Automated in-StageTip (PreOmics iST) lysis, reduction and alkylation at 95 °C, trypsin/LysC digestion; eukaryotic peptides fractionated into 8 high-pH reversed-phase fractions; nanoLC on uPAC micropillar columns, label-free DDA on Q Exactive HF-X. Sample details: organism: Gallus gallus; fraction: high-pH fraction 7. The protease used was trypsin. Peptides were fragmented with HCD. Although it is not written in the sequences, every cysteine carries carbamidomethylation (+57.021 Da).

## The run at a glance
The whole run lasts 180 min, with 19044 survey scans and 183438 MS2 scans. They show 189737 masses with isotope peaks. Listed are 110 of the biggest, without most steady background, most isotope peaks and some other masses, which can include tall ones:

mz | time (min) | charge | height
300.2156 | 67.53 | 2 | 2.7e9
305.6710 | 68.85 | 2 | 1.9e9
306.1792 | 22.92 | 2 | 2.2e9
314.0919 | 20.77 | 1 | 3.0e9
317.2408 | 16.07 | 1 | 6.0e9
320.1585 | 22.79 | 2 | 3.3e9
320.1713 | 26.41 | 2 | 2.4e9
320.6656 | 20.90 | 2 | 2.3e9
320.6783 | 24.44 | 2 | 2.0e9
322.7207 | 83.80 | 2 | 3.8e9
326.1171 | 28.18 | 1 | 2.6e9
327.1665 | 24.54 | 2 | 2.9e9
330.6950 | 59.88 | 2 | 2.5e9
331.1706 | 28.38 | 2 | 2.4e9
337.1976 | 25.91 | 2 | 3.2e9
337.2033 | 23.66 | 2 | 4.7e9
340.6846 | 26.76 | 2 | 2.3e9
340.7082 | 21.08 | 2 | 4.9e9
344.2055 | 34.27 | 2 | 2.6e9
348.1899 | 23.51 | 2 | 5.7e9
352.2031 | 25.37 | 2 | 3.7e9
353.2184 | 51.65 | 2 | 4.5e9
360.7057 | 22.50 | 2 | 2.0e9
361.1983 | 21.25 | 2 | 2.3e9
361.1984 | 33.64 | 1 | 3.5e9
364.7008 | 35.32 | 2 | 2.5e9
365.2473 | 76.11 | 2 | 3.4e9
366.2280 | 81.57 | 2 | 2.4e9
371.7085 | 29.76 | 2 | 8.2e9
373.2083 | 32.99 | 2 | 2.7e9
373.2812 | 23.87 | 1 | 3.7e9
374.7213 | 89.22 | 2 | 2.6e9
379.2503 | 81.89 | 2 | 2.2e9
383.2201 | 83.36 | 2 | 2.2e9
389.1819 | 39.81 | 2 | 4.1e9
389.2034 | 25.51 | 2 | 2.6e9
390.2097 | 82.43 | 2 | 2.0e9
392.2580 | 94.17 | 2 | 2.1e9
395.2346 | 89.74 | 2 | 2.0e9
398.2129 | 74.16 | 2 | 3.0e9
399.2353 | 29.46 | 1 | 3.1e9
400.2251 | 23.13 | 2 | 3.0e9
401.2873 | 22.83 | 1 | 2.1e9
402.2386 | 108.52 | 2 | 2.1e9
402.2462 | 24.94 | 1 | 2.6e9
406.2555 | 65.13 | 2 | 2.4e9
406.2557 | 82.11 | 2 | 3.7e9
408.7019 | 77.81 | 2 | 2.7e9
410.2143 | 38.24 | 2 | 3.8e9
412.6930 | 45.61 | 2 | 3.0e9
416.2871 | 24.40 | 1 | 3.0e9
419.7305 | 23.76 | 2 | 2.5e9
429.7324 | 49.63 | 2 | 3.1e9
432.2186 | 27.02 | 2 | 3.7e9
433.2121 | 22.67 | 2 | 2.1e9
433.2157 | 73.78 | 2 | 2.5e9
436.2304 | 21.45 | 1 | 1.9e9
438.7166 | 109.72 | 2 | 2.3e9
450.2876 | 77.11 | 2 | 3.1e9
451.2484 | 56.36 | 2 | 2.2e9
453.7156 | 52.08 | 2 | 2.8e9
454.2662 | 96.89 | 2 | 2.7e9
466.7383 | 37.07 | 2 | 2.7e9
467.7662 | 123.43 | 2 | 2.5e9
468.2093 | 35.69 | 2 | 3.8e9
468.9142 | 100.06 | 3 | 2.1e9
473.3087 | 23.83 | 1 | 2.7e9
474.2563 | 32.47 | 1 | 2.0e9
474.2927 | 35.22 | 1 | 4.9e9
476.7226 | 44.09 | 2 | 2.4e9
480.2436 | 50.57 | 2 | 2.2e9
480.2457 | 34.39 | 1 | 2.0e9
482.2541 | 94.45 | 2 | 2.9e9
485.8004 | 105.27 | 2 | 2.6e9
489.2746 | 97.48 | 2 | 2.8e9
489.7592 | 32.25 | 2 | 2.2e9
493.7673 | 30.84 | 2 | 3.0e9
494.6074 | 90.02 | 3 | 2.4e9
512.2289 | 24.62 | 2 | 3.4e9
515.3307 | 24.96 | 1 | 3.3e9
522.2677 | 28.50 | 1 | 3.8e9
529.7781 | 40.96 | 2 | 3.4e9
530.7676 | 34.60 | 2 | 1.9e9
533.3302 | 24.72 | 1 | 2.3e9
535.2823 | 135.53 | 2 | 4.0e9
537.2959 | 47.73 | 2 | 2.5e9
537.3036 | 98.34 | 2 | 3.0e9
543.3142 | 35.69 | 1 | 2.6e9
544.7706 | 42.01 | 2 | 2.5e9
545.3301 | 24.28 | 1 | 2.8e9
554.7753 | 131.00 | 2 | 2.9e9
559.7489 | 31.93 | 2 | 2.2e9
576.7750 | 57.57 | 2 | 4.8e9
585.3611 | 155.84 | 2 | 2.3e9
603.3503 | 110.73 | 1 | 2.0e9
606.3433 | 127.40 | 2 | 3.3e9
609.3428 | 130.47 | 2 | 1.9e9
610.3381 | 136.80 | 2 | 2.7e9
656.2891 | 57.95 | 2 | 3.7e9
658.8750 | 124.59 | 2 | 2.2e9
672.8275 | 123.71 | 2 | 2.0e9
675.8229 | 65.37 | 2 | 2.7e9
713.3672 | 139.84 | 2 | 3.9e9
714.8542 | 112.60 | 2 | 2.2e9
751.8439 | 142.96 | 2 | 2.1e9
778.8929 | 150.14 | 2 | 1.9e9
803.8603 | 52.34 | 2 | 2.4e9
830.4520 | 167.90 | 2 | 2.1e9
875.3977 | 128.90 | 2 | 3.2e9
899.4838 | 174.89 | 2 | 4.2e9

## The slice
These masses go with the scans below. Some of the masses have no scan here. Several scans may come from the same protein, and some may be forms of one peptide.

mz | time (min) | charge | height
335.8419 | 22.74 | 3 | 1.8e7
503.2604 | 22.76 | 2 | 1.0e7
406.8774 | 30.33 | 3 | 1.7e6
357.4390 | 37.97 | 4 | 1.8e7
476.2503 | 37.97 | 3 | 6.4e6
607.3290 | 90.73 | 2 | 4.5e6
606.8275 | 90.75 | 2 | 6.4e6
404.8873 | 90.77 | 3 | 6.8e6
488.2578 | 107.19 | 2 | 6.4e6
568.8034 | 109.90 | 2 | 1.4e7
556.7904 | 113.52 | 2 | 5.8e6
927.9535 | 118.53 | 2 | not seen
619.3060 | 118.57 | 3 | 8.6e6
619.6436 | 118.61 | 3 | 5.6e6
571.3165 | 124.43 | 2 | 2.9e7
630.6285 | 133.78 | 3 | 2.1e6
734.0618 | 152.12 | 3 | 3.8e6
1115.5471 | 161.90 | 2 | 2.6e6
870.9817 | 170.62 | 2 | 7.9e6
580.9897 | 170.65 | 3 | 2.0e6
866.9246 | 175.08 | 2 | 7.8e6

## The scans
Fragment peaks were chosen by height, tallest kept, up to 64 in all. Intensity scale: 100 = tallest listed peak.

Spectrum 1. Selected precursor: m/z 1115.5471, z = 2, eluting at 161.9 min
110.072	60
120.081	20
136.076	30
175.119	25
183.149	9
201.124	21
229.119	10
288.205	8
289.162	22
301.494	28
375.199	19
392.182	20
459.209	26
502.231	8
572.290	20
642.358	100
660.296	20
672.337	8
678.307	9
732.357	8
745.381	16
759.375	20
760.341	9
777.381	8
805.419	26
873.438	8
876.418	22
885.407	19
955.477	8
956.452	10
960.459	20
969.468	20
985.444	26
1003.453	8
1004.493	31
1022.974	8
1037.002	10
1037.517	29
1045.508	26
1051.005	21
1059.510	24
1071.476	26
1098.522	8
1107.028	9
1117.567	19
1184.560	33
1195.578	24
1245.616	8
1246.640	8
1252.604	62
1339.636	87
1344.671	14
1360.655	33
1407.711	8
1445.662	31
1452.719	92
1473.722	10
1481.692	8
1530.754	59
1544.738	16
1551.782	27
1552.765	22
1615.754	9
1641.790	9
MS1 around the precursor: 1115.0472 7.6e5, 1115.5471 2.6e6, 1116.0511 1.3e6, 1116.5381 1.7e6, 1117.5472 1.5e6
Fragment annotation: 1530.754: y13, 1360.655: y11, 1004.493: y8, 459.209: b4, 175.119: y1, 876.418: y7, 201.124: b2, 572.290: b5, 1117.567: y9, 745.381: y6, 1473.722: y12, 1107.028: precursor-NH3²⁺, 1641.790: y14-NH3, 288.205: y2, 1245.616: y10
Candidates:
1. LSEELQGLDQLQMDNEVLR, probability 0.90
From: Upstream stimulatory factor 1 (USF1, A0A8V1A8X7)

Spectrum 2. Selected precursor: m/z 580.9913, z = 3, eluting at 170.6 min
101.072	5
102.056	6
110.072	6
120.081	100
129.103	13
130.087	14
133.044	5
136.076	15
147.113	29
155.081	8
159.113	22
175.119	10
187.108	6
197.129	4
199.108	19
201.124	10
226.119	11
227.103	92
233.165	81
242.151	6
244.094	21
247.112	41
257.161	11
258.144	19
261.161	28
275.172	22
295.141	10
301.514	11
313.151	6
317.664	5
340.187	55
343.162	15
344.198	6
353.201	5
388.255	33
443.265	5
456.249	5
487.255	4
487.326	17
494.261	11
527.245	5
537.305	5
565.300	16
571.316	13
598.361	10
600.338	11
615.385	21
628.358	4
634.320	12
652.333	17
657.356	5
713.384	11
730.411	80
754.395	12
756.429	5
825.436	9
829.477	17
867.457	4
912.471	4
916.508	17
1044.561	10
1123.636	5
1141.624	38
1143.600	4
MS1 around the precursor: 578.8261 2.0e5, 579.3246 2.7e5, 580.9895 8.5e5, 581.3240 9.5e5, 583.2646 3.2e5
Fragment annotation: 120.081: Imm-F, 227.103: PE internal, 233.165: a2, 730.411: y6, 340.187: PEL internal, 1141.624: y11, 388.255: y3, 147.113: y1, 261.161: b2, 159.113: SV-CO internal, 275.172: y2, 615.385: y5, 244.094: DQ internal, 199.108: PE-CO internal, 258.144: y2-NH3, 916.508: y8, 829.477: y7, 487.326: y4, 565.300: PELPGA internal, 343.162: VDQ internal, 130.087: y1-NH3, 571.316: y11²⁺, 129.103: y1-H2O, 600.338: b5, 226.119: PGA internal, 713.384: y6-NH3, 257.161: y2-H2O, 494.261: PELPG internal, 1044.561: y10, 598.361: y5-NH3, 155.081: PG internal, 102.056: Imm-E, 242.151: LQ internal, 187.108: SV internal, 313.151: PGAS internal, 101.072: Imm-Q, 527.245: PGASVD internal, 912.471: b9, 487.255: b4
Candidates:
1. LFPELPGASVDQVLQK, probability 0.99
From: Mucin 1, cell surface associated (C15orf39, A0A8V0ZNN1)

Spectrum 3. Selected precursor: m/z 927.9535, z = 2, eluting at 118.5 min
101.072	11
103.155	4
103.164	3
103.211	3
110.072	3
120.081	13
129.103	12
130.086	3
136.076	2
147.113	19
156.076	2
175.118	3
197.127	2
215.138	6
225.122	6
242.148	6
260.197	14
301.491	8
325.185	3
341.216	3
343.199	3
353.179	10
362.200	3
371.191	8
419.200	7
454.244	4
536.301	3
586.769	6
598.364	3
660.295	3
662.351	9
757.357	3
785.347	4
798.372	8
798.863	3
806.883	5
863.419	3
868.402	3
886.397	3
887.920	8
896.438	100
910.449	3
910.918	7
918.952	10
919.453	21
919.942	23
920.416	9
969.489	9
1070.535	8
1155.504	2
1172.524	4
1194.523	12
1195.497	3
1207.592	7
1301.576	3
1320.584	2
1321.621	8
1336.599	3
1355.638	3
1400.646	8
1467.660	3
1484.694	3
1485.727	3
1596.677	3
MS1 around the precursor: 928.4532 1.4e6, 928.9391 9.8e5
Fragment annotation: 919.453: precursor-NH3²⁺, 147.113: y1, 260.197: y2, 120.081: Imm-F, 918.952: precursor-H2O²⁺, 353.179: b3-H2O, 969.489: y8, 1070.535: y9, 798.372: y13-NH3²⁺, 1321.621: y11, 371.191: b3, 1207.592: y10, 225.122: b2-H2O, 215.138: a2, 586.769: b10²⁺, 806.883: y13²⁺, 785.347: b6, 1172.524: b10, 536.301: y4, 863.419: y14²⁺, 130.086: y1-NH3, 110.072: Imm-H, 1484.694: y12, 1467.660: y12-NH3, 757.357: a6, 1301.576: b11-H2O, 660.295: b11²⁺, 343.199: a3, 886.397: b7, 868.402: b7-H2O, 136.076: Imm-Y, 1155.504: b10-NH3
Candidates:
1. ELQYNHTGTQFFEIK, probability 0.99
From: Vasohibin 1 (VASH1, A0A8V0XS65)

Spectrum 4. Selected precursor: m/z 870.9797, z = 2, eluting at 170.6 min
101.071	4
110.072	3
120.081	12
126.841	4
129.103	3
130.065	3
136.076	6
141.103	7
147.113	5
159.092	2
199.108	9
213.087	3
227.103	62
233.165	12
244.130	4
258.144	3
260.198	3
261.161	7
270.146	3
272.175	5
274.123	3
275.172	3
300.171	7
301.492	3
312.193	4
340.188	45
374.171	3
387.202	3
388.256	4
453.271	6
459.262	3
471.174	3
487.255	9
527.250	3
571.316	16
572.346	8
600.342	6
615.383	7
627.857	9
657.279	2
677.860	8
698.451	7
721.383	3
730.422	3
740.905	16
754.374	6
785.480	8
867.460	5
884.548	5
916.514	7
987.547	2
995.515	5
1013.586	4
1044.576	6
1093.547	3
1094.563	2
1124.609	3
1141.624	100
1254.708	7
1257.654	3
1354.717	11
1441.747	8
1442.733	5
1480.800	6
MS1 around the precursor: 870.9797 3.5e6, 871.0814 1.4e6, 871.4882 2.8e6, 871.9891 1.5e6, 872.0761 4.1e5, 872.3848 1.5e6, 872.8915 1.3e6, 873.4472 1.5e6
The same neutral mass as scan 2, at another charge and at about the same time. The peaks in common include that scan's y1, y2, y3, y5, y8, y10, y11 and y11²⁺.
Fragment annotation: 1141.624: y11, 227.103: PE internal, 340.188: PEL internal, 571.316: y11²⁺, 740.905: y14²⁺, 233.165: a2, 120.081: Imm-F, 627.857: y12²⁺, 199.108: PE-CO internal, 487.255: b4, 572.346: a5, 261.161: b2, 1254.708: y12, 916.514: y8, 615.383: y5, 1480.800: y14, 1044.576: y10, 600.342: b5, 147.113: y1, 101.071: Imm-Q, 388.256: y3, 129.103: y1-H2O, 258.144: y2-NH3, 459.262: a4, 374.171: FPE internal, 527.250: PGASVD internal, 275.172: y2, 987.547: y9
Candidates:
1. LFPELPGASVDQVLQK, probability 0.99
From: Mucin 1, cell surface associated (C15orf39, A0A8V0ZNN1)

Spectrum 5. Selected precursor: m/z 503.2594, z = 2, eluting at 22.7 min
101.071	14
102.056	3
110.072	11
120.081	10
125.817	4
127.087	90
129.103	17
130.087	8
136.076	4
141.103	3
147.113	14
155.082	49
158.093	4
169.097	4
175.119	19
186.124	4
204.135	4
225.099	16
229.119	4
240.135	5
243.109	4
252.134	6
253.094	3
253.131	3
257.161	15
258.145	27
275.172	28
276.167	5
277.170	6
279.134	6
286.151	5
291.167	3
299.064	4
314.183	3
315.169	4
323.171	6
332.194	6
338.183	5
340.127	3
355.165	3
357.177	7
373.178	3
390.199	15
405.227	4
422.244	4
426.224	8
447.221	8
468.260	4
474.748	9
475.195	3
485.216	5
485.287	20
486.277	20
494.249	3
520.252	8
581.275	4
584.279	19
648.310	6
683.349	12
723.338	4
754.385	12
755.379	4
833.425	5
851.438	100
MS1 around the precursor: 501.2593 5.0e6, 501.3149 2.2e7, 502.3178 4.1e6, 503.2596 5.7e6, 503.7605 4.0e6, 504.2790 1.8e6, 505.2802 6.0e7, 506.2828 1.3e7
Fragment annotation: 851.438: y8, 127.087: a2, 155.082: b2, 584.279: y5, 129.103: y1-H2O, 225.099: HD-CO internal, 147.113: y1, 101.071: Imm-Q, 754.385: y7, 683.349: y6, 110.072: Imm-H, 474.748: y9²⁺, 520.252: PAVHD internal, 426.224: y8²⁺, 130.087: y1-NH3, 447.221: y4, 252.134: b3, 323.171: b4, 332.194: y3, 648.310: PAVHDQ internal, 833.425: y8-H2O, 204.135: y2, 169.097: PA internal, 186.124: y2-H2O, 405.227: PAVH internal, 422.244: b5, 315.169: y3-NH3, 314.183: y3-H2O, 141.103: PA-CO internal, 253.094: HD internal, 494.249: precursor-H2O²⁺
Candidates:
1. GPPAVHDQGK, probability 0.99
From: Mucin 1, cell surface associated (C15orf39, A0A8V0ZNN1)

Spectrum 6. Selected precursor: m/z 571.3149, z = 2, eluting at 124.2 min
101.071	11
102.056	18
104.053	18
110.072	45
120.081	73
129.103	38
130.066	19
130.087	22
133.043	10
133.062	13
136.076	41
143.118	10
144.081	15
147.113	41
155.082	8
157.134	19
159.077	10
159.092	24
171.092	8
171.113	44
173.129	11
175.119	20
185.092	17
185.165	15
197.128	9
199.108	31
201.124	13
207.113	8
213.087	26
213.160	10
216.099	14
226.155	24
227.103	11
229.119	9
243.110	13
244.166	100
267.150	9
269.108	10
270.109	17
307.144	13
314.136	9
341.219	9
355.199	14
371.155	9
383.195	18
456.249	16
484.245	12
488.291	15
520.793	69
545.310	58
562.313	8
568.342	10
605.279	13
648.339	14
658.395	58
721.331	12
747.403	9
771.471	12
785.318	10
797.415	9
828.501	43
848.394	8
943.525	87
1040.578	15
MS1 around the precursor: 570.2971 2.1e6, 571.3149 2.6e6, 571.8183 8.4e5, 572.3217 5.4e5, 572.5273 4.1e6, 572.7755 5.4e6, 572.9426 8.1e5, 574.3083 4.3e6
Fragment annotation: 244.166: y2, 943.525: y9, 120.081: Imm-F, 520.793: y10²⁺, 658.395: y6, 545.310: y5, 171.113: a2, 828.501: y8, 147.113: y1, 129.103: y1-H2O, 199.108: b2, 213.087: PD internal, 226.155: y2-H2O, 130.087: y1-NH3, 383.195: PDGL internal, 270.109: PDG internal, 185.092: PD-CO internal, 456.249: a5, 1040.578: y10, 488.291: y4, 771.471: y7, 484.245: b5, 341.219: GLLG internal, 314.136: b3, 371.155: b4, 155.082: GP internal, 562.313: precursor-H2O²⁺
Candidates:
1. TPDGLLGPFPK, probability 0.99
From: Mucin 1, cell surface associated (C15orf39, A0A8V0ZNN1)

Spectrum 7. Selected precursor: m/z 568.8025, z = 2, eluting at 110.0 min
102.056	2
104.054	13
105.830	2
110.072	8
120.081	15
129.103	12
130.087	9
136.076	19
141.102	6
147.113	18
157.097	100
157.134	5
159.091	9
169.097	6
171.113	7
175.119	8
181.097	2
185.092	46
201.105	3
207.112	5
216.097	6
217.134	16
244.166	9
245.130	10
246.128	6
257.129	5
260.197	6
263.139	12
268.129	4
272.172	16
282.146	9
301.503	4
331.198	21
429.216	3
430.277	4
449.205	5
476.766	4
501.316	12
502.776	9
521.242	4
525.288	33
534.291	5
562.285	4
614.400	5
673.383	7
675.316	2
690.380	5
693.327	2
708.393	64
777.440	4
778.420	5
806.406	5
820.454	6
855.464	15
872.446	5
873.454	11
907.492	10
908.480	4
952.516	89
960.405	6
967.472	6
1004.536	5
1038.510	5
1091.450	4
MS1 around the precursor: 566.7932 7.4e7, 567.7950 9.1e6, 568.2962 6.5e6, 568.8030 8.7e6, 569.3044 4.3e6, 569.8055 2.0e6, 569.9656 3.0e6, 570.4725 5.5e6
Fragment annotation: 157.097: a2, 952.516: y8, 708.393: y6, 185.092: b2, 525.288: y9²⁺, 136.076: Imm-Y, 147.113: y1, 217.134: PF-CO internal, 855.464: y7, 120.081: Imm-F, 129.103: y1-H2O, 245.130: PF internal, 282.146: b3, 130.087: y1-NH3, 260.197: y2, 449.205: PSTY internal, 690.380: y6-H2O, 562.285: PSTYL internal, 476.766: y8²⁺, 429.216: b4, 693.327: PFPSTY internal
Candidates:
1. SPPFPSTYLK, probability 0.99
From: Mucin 1, cell surface associated (C15orf39, A0A8V0ZNN1)

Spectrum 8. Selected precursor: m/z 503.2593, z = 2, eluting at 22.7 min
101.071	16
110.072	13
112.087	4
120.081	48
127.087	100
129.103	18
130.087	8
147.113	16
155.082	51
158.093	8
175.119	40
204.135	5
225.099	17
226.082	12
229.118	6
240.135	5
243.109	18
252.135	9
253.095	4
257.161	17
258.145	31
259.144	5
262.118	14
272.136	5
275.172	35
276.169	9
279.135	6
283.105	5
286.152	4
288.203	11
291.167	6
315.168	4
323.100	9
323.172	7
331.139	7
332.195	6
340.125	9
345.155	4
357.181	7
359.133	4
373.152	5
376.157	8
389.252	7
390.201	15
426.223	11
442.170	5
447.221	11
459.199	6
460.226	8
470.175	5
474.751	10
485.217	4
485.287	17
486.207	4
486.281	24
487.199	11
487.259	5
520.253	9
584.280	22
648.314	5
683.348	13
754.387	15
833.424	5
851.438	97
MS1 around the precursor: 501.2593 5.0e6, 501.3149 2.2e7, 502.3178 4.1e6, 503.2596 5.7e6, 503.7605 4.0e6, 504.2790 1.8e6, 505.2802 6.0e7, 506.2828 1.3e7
The same precursor as scan 5 and at about the same time. Shared peaks include scan 5's y3, y4, y5, y6, y7, y8, y8²⁺ and y9²⁺.
Fragment annotation: 127.087: a2, 851.438: y8, 155.082: b2, 584.280: y5, 129.103: y1-H2O, 225.099: HD-CO internal, 101.071: Imm-Q, 147.113: y1, 754.387: y7, 110.072: Imm-H, 683.348: y6, 426.223: y8²⁺, 447.221: y4, 474.751: y9²⁺, 520.253: PAVHD internal, 252.135: b3, 130.087: y1-NH3, 323.172: b4, 332.195: y3, 204.135: y2, 648.314: PAVHDQ internal, 833.424: y8-H2O, 315.168: y3-NH3, 253.095: HD internal
Candidates:
1. GPPAVHDQGK, probability 0.99
From: Mucin 1, cell surface associated (C15orf39, A0A8V0ZNN1)

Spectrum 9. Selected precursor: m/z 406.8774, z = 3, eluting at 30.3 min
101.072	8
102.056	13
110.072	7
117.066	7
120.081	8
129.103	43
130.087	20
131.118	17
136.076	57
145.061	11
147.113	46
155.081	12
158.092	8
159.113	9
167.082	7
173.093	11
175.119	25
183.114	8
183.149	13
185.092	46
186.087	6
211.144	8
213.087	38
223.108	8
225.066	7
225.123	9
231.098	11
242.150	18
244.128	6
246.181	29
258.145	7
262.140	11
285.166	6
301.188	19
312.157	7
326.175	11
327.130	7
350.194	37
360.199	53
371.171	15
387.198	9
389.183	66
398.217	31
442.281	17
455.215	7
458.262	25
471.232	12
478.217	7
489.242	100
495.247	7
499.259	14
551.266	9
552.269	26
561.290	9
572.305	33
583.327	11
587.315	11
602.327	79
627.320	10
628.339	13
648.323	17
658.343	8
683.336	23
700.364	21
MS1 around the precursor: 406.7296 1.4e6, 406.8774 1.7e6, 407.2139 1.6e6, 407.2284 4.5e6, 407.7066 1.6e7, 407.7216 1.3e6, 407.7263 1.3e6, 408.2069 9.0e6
Fragment annotation: none made
Candidates: not identified

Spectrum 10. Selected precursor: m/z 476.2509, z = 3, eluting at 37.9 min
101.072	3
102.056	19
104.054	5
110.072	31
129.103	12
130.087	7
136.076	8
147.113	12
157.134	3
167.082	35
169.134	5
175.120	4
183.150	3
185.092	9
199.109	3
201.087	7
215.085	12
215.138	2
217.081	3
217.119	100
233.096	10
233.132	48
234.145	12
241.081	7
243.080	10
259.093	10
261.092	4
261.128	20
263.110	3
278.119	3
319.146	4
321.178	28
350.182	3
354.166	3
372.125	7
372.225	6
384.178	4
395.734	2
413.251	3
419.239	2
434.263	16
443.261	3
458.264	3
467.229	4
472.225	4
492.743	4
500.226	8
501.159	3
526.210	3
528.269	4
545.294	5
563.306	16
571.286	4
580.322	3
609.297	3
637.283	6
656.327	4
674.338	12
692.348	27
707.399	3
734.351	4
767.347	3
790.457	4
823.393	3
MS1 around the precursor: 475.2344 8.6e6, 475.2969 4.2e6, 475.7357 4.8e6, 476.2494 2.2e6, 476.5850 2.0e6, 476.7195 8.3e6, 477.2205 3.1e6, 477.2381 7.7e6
Fragment annotation: 110.072: Imm-H, 147.113: y1, 129.103: y1-H2O, 500.226: b5, 130.087: y1-NH3, 372.225: y3, 637.283: b6, 492.743: b9²⁺, 319.146: b6²⁺, 528.269: b10²⁺, 790.457: y7, 580.322: y5, 443.261: y4, 101.072: Imm-Q, 395.734: y7²⁺
Candidates:
1. HGSAFHPIHAPQK, probability 0.99
From: Mucin 1, cell surface associated (C15orf39, A0A8V0ZNN1)

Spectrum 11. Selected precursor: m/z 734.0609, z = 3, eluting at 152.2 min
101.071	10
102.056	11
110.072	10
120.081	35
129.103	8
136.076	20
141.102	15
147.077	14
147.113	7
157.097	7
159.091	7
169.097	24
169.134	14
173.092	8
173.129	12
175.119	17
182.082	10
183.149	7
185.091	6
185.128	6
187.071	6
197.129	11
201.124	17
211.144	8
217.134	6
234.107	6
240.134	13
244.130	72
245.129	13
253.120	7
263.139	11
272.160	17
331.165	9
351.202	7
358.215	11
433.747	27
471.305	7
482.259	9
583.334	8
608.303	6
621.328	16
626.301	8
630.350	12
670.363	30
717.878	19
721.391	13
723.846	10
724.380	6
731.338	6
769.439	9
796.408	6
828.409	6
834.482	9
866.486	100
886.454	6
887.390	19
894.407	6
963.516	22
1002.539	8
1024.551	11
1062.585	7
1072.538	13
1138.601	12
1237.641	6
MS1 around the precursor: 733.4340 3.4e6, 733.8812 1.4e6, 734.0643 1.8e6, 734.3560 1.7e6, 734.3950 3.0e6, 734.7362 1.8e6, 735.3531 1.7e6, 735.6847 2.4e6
Fragment annotation: 866.486: y8, 244.130: VSG internal, 670.363: y6, 433.747: y8²⁺, 169.097: b2, 963.516: b10, 272.160: GLT internal, 175.119: y1, 141.102: a2, 240.134: b3, 721.391: b8, 1138.601: y11, 102.056: Imm-E, 1024.551: y10, 110.072: Imm-H, 769.439: y7, 834.482: b9, 482.259: PGDVL internal, 583.334: y5, 1062.585: b11, 608.303: b7
Candidates:
1. APAPGDVLLEVNGTPVSGLTHR, probability 0.99
From: Membrane-associated guanylate kinase, WW and PDZ domain-containing protein 3 (MAGI3, Q5F488)

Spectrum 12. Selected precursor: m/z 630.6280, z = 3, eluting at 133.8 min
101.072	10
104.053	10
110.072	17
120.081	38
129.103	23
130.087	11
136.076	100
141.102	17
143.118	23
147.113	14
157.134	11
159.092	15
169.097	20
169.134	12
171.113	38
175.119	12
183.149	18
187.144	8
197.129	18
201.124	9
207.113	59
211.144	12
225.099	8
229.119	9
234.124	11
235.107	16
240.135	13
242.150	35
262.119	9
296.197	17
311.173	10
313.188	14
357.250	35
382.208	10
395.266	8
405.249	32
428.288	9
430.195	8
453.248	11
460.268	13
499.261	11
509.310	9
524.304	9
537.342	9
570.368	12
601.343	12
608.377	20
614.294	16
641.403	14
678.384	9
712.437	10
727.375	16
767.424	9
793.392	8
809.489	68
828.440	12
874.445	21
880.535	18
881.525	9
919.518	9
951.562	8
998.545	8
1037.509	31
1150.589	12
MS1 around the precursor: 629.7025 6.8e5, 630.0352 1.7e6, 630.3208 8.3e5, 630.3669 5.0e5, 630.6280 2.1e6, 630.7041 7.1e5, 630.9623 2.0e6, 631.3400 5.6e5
Fragment annotation: 136.076: Imm-Y, 207.113: a2, 120.081: Imm-F, 1037.509: y8, 129.103: y1-H2O, 874.445: y7, 110.072: Imm-H, 727.375: y6, 235.107: b2, 614.294: y5, 147.113: y1, 1150.589: y9, 130.087: y1-NH3, 499.261: y4, 104.053: Imm-M
Candidates:
1. AYTDTGMIYFIDHNTK, probability 0.99
From: Membrane-associated guanylate kinase, WW and PDZ domain-containing protein 3 (MAGI3, Q5F488)

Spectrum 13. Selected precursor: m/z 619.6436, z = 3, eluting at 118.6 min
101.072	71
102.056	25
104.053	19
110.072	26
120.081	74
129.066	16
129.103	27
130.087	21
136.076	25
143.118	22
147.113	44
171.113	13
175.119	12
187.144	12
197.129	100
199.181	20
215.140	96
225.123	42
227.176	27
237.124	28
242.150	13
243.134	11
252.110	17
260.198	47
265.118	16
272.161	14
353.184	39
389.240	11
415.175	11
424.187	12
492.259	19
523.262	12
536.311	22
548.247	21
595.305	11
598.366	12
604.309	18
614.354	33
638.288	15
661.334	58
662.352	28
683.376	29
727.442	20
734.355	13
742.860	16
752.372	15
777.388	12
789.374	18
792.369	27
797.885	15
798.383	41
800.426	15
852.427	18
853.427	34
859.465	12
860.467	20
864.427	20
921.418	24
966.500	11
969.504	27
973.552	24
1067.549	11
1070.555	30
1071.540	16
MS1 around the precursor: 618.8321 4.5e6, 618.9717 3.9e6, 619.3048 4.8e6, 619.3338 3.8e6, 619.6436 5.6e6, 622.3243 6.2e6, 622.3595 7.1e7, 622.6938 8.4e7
Fragment annotation: 215.140: a2, 120.081: Imm-F, 101.072: Imm-Q, 661.334: y11²⁺, 260.198: y2, 147.113: y1, 225.123: b2-H2O, 798.383: y13-NH3²⁺, 353.184: b3-H2O, 1070.555: y9, 683.376: y5, 129.103: y1-H2O, 969.504: y8, 110.072: Imm-H, 102.056: a1, 136.076: Imm-Y, 536.311: y4, 130.087: y1-NH3, 604.309: y10²⁺, 252.110: NH internal, 742.860: y12²⁺, 797.885: y13-H2O²⁺, 242.150: LQ internal, 734.355: y12-NH3²⁺, 424.187: FFE internal, 415.175: YNH internal, 595.305: y10-H2O²⁺, 389.240: y3, 243.134: b2
Candidates:
1. ELQYNHTGTQFFEIK picked at isotope +2, probability 0.99
From: Vasohibin 1 (VASH1, A0A8V0XS65)

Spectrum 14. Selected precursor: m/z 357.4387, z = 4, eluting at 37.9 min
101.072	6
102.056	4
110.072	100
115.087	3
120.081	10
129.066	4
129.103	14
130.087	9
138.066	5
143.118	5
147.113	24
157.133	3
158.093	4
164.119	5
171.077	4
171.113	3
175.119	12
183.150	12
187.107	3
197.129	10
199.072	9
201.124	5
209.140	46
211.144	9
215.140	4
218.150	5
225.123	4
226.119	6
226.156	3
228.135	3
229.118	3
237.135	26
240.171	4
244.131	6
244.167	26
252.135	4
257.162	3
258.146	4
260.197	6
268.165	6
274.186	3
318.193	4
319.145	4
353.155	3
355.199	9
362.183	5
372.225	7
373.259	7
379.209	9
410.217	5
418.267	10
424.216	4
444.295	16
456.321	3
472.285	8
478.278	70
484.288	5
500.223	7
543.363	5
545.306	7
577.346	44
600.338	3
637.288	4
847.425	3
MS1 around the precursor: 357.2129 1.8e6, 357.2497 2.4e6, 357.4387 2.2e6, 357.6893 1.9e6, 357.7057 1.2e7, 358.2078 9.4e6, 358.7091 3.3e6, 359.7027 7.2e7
Same neutral mass as scan 10, in a different charge state and at about the same time. Shared peaks include that scan's b5, b6, b6²⁺, y1 and y3.
Fragment annotation: 110.072: Imm-H, 147.113: y1, 129.103: y1-H2O, 120.081: Imm-F, 355.199: y3-NH3, 130.087: y1-NH3, 372.225: y3, 500.223: b5, 101.072: Imm-Q, 319.145: b6²⁺, 637.288: b6, 258.146: y2-NH3, 424.216: b8²⁺, 353.155: b4, 257.162: y2-H2O, 847.425: b8
Candidates:
1. HGSAFHPIHAPQK, probability 0.99
From: Mucin 1, cell surface associated (C15orf39, A0A8V0ZNN1)

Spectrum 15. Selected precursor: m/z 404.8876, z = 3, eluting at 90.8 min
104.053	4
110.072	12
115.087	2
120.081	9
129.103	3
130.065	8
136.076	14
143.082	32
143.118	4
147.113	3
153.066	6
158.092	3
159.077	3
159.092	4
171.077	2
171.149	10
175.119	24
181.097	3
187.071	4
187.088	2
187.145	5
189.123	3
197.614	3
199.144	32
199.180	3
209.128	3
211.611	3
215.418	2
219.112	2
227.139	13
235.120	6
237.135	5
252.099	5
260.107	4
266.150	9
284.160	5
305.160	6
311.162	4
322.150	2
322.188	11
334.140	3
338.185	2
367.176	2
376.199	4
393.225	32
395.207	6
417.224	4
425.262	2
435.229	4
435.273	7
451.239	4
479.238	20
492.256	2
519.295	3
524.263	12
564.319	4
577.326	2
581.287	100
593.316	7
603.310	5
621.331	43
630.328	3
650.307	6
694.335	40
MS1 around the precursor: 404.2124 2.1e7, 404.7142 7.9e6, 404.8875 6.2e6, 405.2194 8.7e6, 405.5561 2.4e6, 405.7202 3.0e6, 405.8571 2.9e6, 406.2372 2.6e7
Fragment annotation: 621.331: y5, 175.119: y1, 479.238: b5, 110.072: Imm-H, 120.081: Imm-F, 435.273: y3, 237.135: b2, 564.319: y4, 451.239: a5, 158.092: y1-NH3, 334.140: GEF internal, 211.611: b4²⁺
Candidates:
1. HVGQGIGEFIR, probability 0.95
From: Chloride channel CLIC-like protein 1 (CLCC1, F1P073)

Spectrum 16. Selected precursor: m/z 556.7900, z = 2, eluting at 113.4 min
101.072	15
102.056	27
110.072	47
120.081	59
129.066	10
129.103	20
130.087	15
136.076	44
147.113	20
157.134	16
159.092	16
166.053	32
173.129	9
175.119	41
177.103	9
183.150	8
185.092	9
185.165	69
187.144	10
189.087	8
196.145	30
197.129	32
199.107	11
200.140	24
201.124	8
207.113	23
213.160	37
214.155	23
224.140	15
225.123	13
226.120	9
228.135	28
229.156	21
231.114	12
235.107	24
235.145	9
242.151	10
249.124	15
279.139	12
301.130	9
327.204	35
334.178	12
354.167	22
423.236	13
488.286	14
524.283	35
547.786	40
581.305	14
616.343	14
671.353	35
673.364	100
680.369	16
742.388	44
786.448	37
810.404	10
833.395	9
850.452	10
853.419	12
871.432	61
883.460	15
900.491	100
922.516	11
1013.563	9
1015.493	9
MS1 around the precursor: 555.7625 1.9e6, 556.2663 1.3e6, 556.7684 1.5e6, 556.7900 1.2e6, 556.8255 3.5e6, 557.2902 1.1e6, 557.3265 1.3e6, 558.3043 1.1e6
Fragment annotation: 871.432: y7, 120.081: Imm-F, 742.388: y6, 175.119: y1, 547.786: precursor-H2O²⁺, 671.353: y5, 524.283: y4, 102.056: Imm-E, 214.155: a2, 354.167: b3-NH3, 224.140: b2-H2O, 101.072: a1, 423.236: y3, 225.123: b2-NH3, 853.419: y7-H2O, 242.151: b2
Candidates:
1. QLEAFTFTR, probability 0.99
From: Mucin 1, cell surface associated (C15orf39, A0A8V0ZNN1)

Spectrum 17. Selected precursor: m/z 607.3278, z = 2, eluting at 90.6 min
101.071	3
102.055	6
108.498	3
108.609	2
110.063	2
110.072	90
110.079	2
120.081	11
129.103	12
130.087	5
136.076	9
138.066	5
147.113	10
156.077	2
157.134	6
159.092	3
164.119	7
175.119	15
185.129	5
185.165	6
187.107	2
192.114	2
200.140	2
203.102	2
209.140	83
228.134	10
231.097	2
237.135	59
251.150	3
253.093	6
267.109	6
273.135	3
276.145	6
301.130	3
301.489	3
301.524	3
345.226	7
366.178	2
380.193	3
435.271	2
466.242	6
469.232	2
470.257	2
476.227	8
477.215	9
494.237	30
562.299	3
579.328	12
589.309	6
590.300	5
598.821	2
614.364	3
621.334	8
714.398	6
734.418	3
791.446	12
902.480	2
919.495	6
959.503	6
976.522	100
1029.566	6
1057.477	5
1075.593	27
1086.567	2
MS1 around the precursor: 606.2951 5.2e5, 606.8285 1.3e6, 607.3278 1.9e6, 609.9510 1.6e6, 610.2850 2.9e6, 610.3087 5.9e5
Fragment annotation: 976.522: y9, 110.072: Imm-H, 209.140: a2, 237.135: b2, 1075.593: y10, 175.119: y1, 791.446: y7, 120.081: Imm-F, 228.134: GIG internal, 621.334: y5, 919.495: y8, 276.145: b3-H2O, 102.055: Imm-E, 959.503: y9-NH3, 101.071: Imm-Q, 734.418: y6, 902.480: y8-NH3, 435.271: y3
Candidates:
1. HVGQGIGEFIR picked at isotope +1, probability 0.99
From: Chloride channel CLIC-like protein 1 (CLCC1, F1P073)

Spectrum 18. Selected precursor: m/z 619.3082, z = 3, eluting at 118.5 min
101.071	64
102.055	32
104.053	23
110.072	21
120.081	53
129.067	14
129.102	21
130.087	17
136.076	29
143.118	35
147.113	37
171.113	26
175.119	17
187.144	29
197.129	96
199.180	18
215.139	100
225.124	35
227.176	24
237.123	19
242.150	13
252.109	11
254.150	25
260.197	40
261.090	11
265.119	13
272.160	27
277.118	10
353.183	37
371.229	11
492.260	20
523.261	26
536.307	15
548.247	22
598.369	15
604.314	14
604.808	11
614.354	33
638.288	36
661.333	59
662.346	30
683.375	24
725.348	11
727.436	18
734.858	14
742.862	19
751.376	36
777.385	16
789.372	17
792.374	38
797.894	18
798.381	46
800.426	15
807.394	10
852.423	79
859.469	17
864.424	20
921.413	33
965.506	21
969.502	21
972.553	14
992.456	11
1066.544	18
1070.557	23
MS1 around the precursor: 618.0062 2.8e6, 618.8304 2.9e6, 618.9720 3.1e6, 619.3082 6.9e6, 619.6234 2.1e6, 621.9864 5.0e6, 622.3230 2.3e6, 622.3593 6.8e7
Fragment annotation: 215.139: a2, 101.071: Imm-Q, 661.333: y11²⁺, 120.081: Imm-F, 798.381: y13-NH3²⁺, 260.197: y2, 353.183: b3-H2O, 147.113: y1, 225.124: b2-H2O, 102.055: a1, 136.076: Imm-Y, 683.375: y5, 1070.557: y9, 969.502: y8, 129.102: y1-H2O, 110.072: Imm-H, 742.862: y12²⁺, 797.894: y13-H2O²⁺, 130.087: y1-NH3, 536.307: y4, 604.314: y10²⁺, 371.229: y3-H2O
Candidates:
1. ELQYNHTGTQFFEIK picked at isotope +1, probability 0.99
From: Vasohibin 1 (VASH1, A0A8V0XS65)

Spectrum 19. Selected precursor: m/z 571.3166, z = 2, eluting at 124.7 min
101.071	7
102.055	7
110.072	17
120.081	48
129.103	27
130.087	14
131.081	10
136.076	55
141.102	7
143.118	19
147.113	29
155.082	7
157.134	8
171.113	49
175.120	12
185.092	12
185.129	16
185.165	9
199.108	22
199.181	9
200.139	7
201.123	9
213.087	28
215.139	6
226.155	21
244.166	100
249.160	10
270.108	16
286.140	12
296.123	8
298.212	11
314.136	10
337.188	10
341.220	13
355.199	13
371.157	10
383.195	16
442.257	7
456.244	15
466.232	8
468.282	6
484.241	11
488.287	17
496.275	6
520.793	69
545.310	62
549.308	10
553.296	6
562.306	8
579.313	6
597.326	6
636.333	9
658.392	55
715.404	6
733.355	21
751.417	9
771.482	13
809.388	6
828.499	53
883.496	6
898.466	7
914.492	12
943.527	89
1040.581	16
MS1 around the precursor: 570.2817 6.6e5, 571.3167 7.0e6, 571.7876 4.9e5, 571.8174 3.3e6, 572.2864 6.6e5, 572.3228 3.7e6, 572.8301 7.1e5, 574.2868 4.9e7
Same precursor as scan 6. The peaks in common include scan 6's y4, y5, y6, y7, y8, y9, y10 and y10²⁺.
Fragment annotation: 244.166: y2, 943.527: y9, 520.793: y10²⁺, 545.310: y5, 658.392: y6, 828.499: y8, 171.113: a2, 120.081: Imm-F, 147.113: y1, 213.087: PD internal, 129.103: y1-H2O, 199.108: b2, 226.155: y2-H2O, 488.287: y4, 270.108: PDG internal, 1040.581: y10, 383.195: PDGL internal, 456.244: a5, 130.087: y1-NH3, 341.220: GLLG internal, 771.482: y7, 185.092: PD-CO internal, 286.140: a3, 484.241: b5, 371.157: b4, 314.136: b3, 636.333: b7-H2O, 466.232: b5-H2O, 562.306: precursor-H2O²⁺, 296.123: b3-H2O, 155.082: GP internal, 898.466: b9, 597.326: b6, 553.296: PDGLLG internal, 579.313: b6-H2O, 496.275: PDGLL internal
Candidates:
1. TPDGLLGPFPK, probability 0.99
From: Mucin 1, cell surface associated (C15orf39, A0A8V0ZNN1)

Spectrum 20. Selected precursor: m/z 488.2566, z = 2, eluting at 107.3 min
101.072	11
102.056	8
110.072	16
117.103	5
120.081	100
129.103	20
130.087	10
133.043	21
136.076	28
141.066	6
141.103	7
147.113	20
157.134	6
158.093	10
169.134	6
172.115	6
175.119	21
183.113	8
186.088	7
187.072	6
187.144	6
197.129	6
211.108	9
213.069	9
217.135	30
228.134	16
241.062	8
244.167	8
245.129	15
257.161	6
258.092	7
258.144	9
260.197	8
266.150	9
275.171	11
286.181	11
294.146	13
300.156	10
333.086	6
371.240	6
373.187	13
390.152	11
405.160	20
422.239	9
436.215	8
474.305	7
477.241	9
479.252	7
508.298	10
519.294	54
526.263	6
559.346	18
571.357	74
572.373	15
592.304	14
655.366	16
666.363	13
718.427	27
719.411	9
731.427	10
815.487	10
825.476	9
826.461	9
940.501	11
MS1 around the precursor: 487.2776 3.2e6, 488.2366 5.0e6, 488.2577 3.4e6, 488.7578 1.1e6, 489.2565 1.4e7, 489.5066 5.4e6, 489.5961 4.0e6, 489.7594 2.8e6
Fragment annotation: 120.081: Imm-F, 571.357: y5, 718.427: y6, 133.043: a1, 175.119: y1, 405.160: b3, 286.181: y5²⁺, 158.093: y1-NH3, 815.487: y7, 474.305: y4, 479.252: precursor-H2O²⁺, 258.092: b2
Candidates:
1. CPFPSVLR, probability 0.99
From: Mucin 1, cell surface associated (C15orf39, A0A8V0ZNN1)

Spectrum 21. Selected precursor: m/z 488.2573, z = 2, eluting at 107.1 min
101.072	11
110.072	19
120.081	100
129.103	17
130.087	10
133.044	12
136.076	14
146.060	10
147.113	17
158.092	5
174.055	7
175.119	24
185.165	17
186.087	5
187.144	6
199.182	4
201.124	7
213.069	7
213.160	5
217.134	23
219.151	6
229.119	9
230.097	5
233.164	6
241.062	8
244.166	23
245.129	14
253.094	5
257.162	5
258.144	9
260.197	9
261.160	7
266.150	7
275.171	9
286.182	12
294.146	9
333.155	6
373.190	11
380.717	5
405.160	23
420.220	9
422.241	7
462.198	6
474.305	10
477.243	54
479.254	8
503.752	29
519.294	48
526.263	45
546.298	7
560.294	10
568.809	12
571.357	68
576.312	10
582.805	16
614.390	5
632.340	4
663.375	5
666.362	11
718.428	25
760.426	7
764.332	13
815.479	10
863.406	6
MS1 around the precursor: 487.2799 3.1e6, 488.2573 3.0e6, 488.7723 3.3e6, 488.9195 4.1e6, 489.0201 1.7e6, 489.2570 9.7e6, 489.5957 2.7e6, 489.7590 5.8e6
The same precursor as scan 20 and at about the same time. The peaks in common include that scan's b3, y1, y4, y5, y5²⁺, y6 and y7.
Fragment annotation: 120.081: Imm-F, 571.357: y5, 718.428: y6, 175.119: y1, 405.160: b3, 286.182: y5²⁺, 133.044: a1, 474.305: y4, 815.479: y7, 479.254: precursor-H2O²⁺, 230.097: a2, 158.092: y1-NH3
Candidates:
1. CPFPSVLR, probability 0.98
From: Mucin 1, cell surface associated (C15orf39, A0A8V0ZNN1)

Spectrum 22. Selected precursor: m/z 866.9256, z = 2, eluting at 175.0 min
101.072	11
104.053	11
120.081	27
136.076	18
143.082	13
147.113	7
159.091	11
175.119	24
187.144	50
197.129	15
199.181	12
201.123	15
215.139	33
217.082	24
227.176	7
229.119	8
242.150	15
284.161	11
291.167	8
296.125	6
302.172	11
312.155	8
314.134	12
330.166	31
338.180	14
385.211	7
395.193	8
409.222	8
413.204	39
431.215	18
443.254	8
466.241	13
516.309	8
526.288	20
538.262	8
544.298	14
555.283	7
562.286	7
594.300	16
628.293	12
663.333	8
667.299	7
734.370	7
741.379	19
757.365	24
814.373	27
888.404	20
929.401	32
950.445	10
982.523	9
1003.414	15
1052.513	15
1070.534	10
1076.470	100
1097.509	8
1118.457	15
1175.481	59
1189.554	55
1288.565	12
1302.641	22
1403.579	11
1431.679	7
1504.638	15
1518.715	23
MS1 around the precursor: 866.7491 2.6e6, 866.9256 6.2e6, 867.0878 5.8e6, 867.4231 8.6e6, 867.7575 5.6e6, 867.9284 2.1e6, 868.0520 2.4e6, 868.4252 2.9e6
Fragment annotation: 1076.470: y8, 1189.554: y9, 187.144: a2, 413.204: b4-H2O, 215.139: b2, 929.401: y7, 330.166: LSE internal, 814.373: y6, 120.081: Imm-F, 175.119: y1, 217.082: SE internal, 1518.715: y12, 1302.641: y10, 526.288: b5-H2O, 136.076: Imm-Y, 431.215: b4, 197.129: b2-H2O, 544.298: b5, 338.180: y2, 199.181: LI-CO internal, 302.172: b3, 284.161: b3-H2O, 538.262: y4, 312.155: LSE-H2O internal, 409.222: y3, 227.176: LI internal, 1431.679: y11, 667.299: y5
Candidates:
1. TLSELIFDFEEAYR, probability 0.99
From: Vasohibin 1 (VASH1, A0A8V0XS65)
Looks chimeric with: VTDSTLQNQVWDIFSEATGDVSGK [z=3] - 147.113: y1, 201.123: b2, 291.167: y3, 562.286: y6, 663.333: y7, 734.370: y8, 950.445: y10, 1097.509: y11

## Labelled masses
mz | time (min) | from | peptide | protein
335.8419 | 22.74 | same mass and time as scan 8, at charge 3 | GPPAVHDQGK | C15orf39
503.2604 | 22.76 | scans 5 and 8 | GPPAVHDQGK | C15orf39
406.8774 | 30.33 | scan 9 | no label | -
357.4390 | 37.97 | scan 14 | HGSAFHPIHAPQK | C15orf39
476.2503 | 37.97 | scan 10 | HGSAFHPIHAPQK | C15orf39
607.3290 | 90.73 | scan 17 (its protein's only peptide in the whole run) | HVGQGIGEFIR picked at isotope +1 | CLCC1 (rests on one peptide)
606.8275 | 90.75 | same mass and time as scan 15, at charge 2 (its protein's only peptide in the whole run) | HVGQGIGEFIR | CLCC1 (rests on one peptide)
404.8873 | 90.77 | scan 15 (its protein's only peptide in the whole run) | HVGQGIGEFIR | CLCC1 (rests on one peptide)
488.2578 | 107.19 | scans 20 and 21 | CPFPSVLR | C15orf39
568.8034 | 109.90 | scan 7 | SPPFPSTYLK | C15orf39
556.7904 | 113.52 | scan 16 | QLEAFTFTR | C15orf39
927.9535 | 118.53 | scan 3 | ELQYNHTGTQFFEIK | VASH1
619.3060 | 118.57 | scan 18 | ELQYNHTGTQFFEIK picked at isotope +1 | VASH1
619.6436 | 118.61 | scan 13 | ELQYNHTGTQFFEIK picked at isotope +2 | VASH1
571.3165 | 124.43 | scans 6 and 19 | TPDGLLGPFPK | C15orf39
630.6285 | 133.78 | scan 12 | AYTDTGMIYFIDHNTK | MAGI3
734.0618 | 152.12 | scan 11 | APAPGDVLLEVNGTPVSGLTHR | MAGI3
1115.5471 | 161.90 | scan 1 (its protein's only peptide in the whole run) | LSEELQGLDQLQMDNEVLR | USF1 (rests on one peptide)
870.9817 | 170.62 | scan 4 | LFPELPGASVDQVLQK | C15orf39
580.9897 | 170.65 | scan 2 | LFPELPGASVDQVLQK | C15orf39
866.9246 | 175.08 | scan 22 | TLSELIFDFEEAYR | VASH1

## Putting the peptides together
- Scans 2, 4, 5, 6, 7, 8, 10, 14, 16, 19, 20 and 21: 7 peptides of Mucin 1, cell surface associated (C15orf39, A0A8V0ZNN1). These scans cover residues 167-176, 225-234, 321-344, 752-760, 762-769 and 784-799 of its 858 residues.
- Scans 3, 13, 18 and 22: 2 peptides of Vasohibin 1 (VASH1, A0A8V0XS65). These scans cover residues 55-69 and 159-172 of its 289 residues.
- Scans 11 and 12: 2 peptides of Membrane-associated guanylate kinase, WW and PDZ domain-containing protein 3 (MAGI3, Q5F488). These scans cover residues 66-87 and 304-319 of its 1128 residues.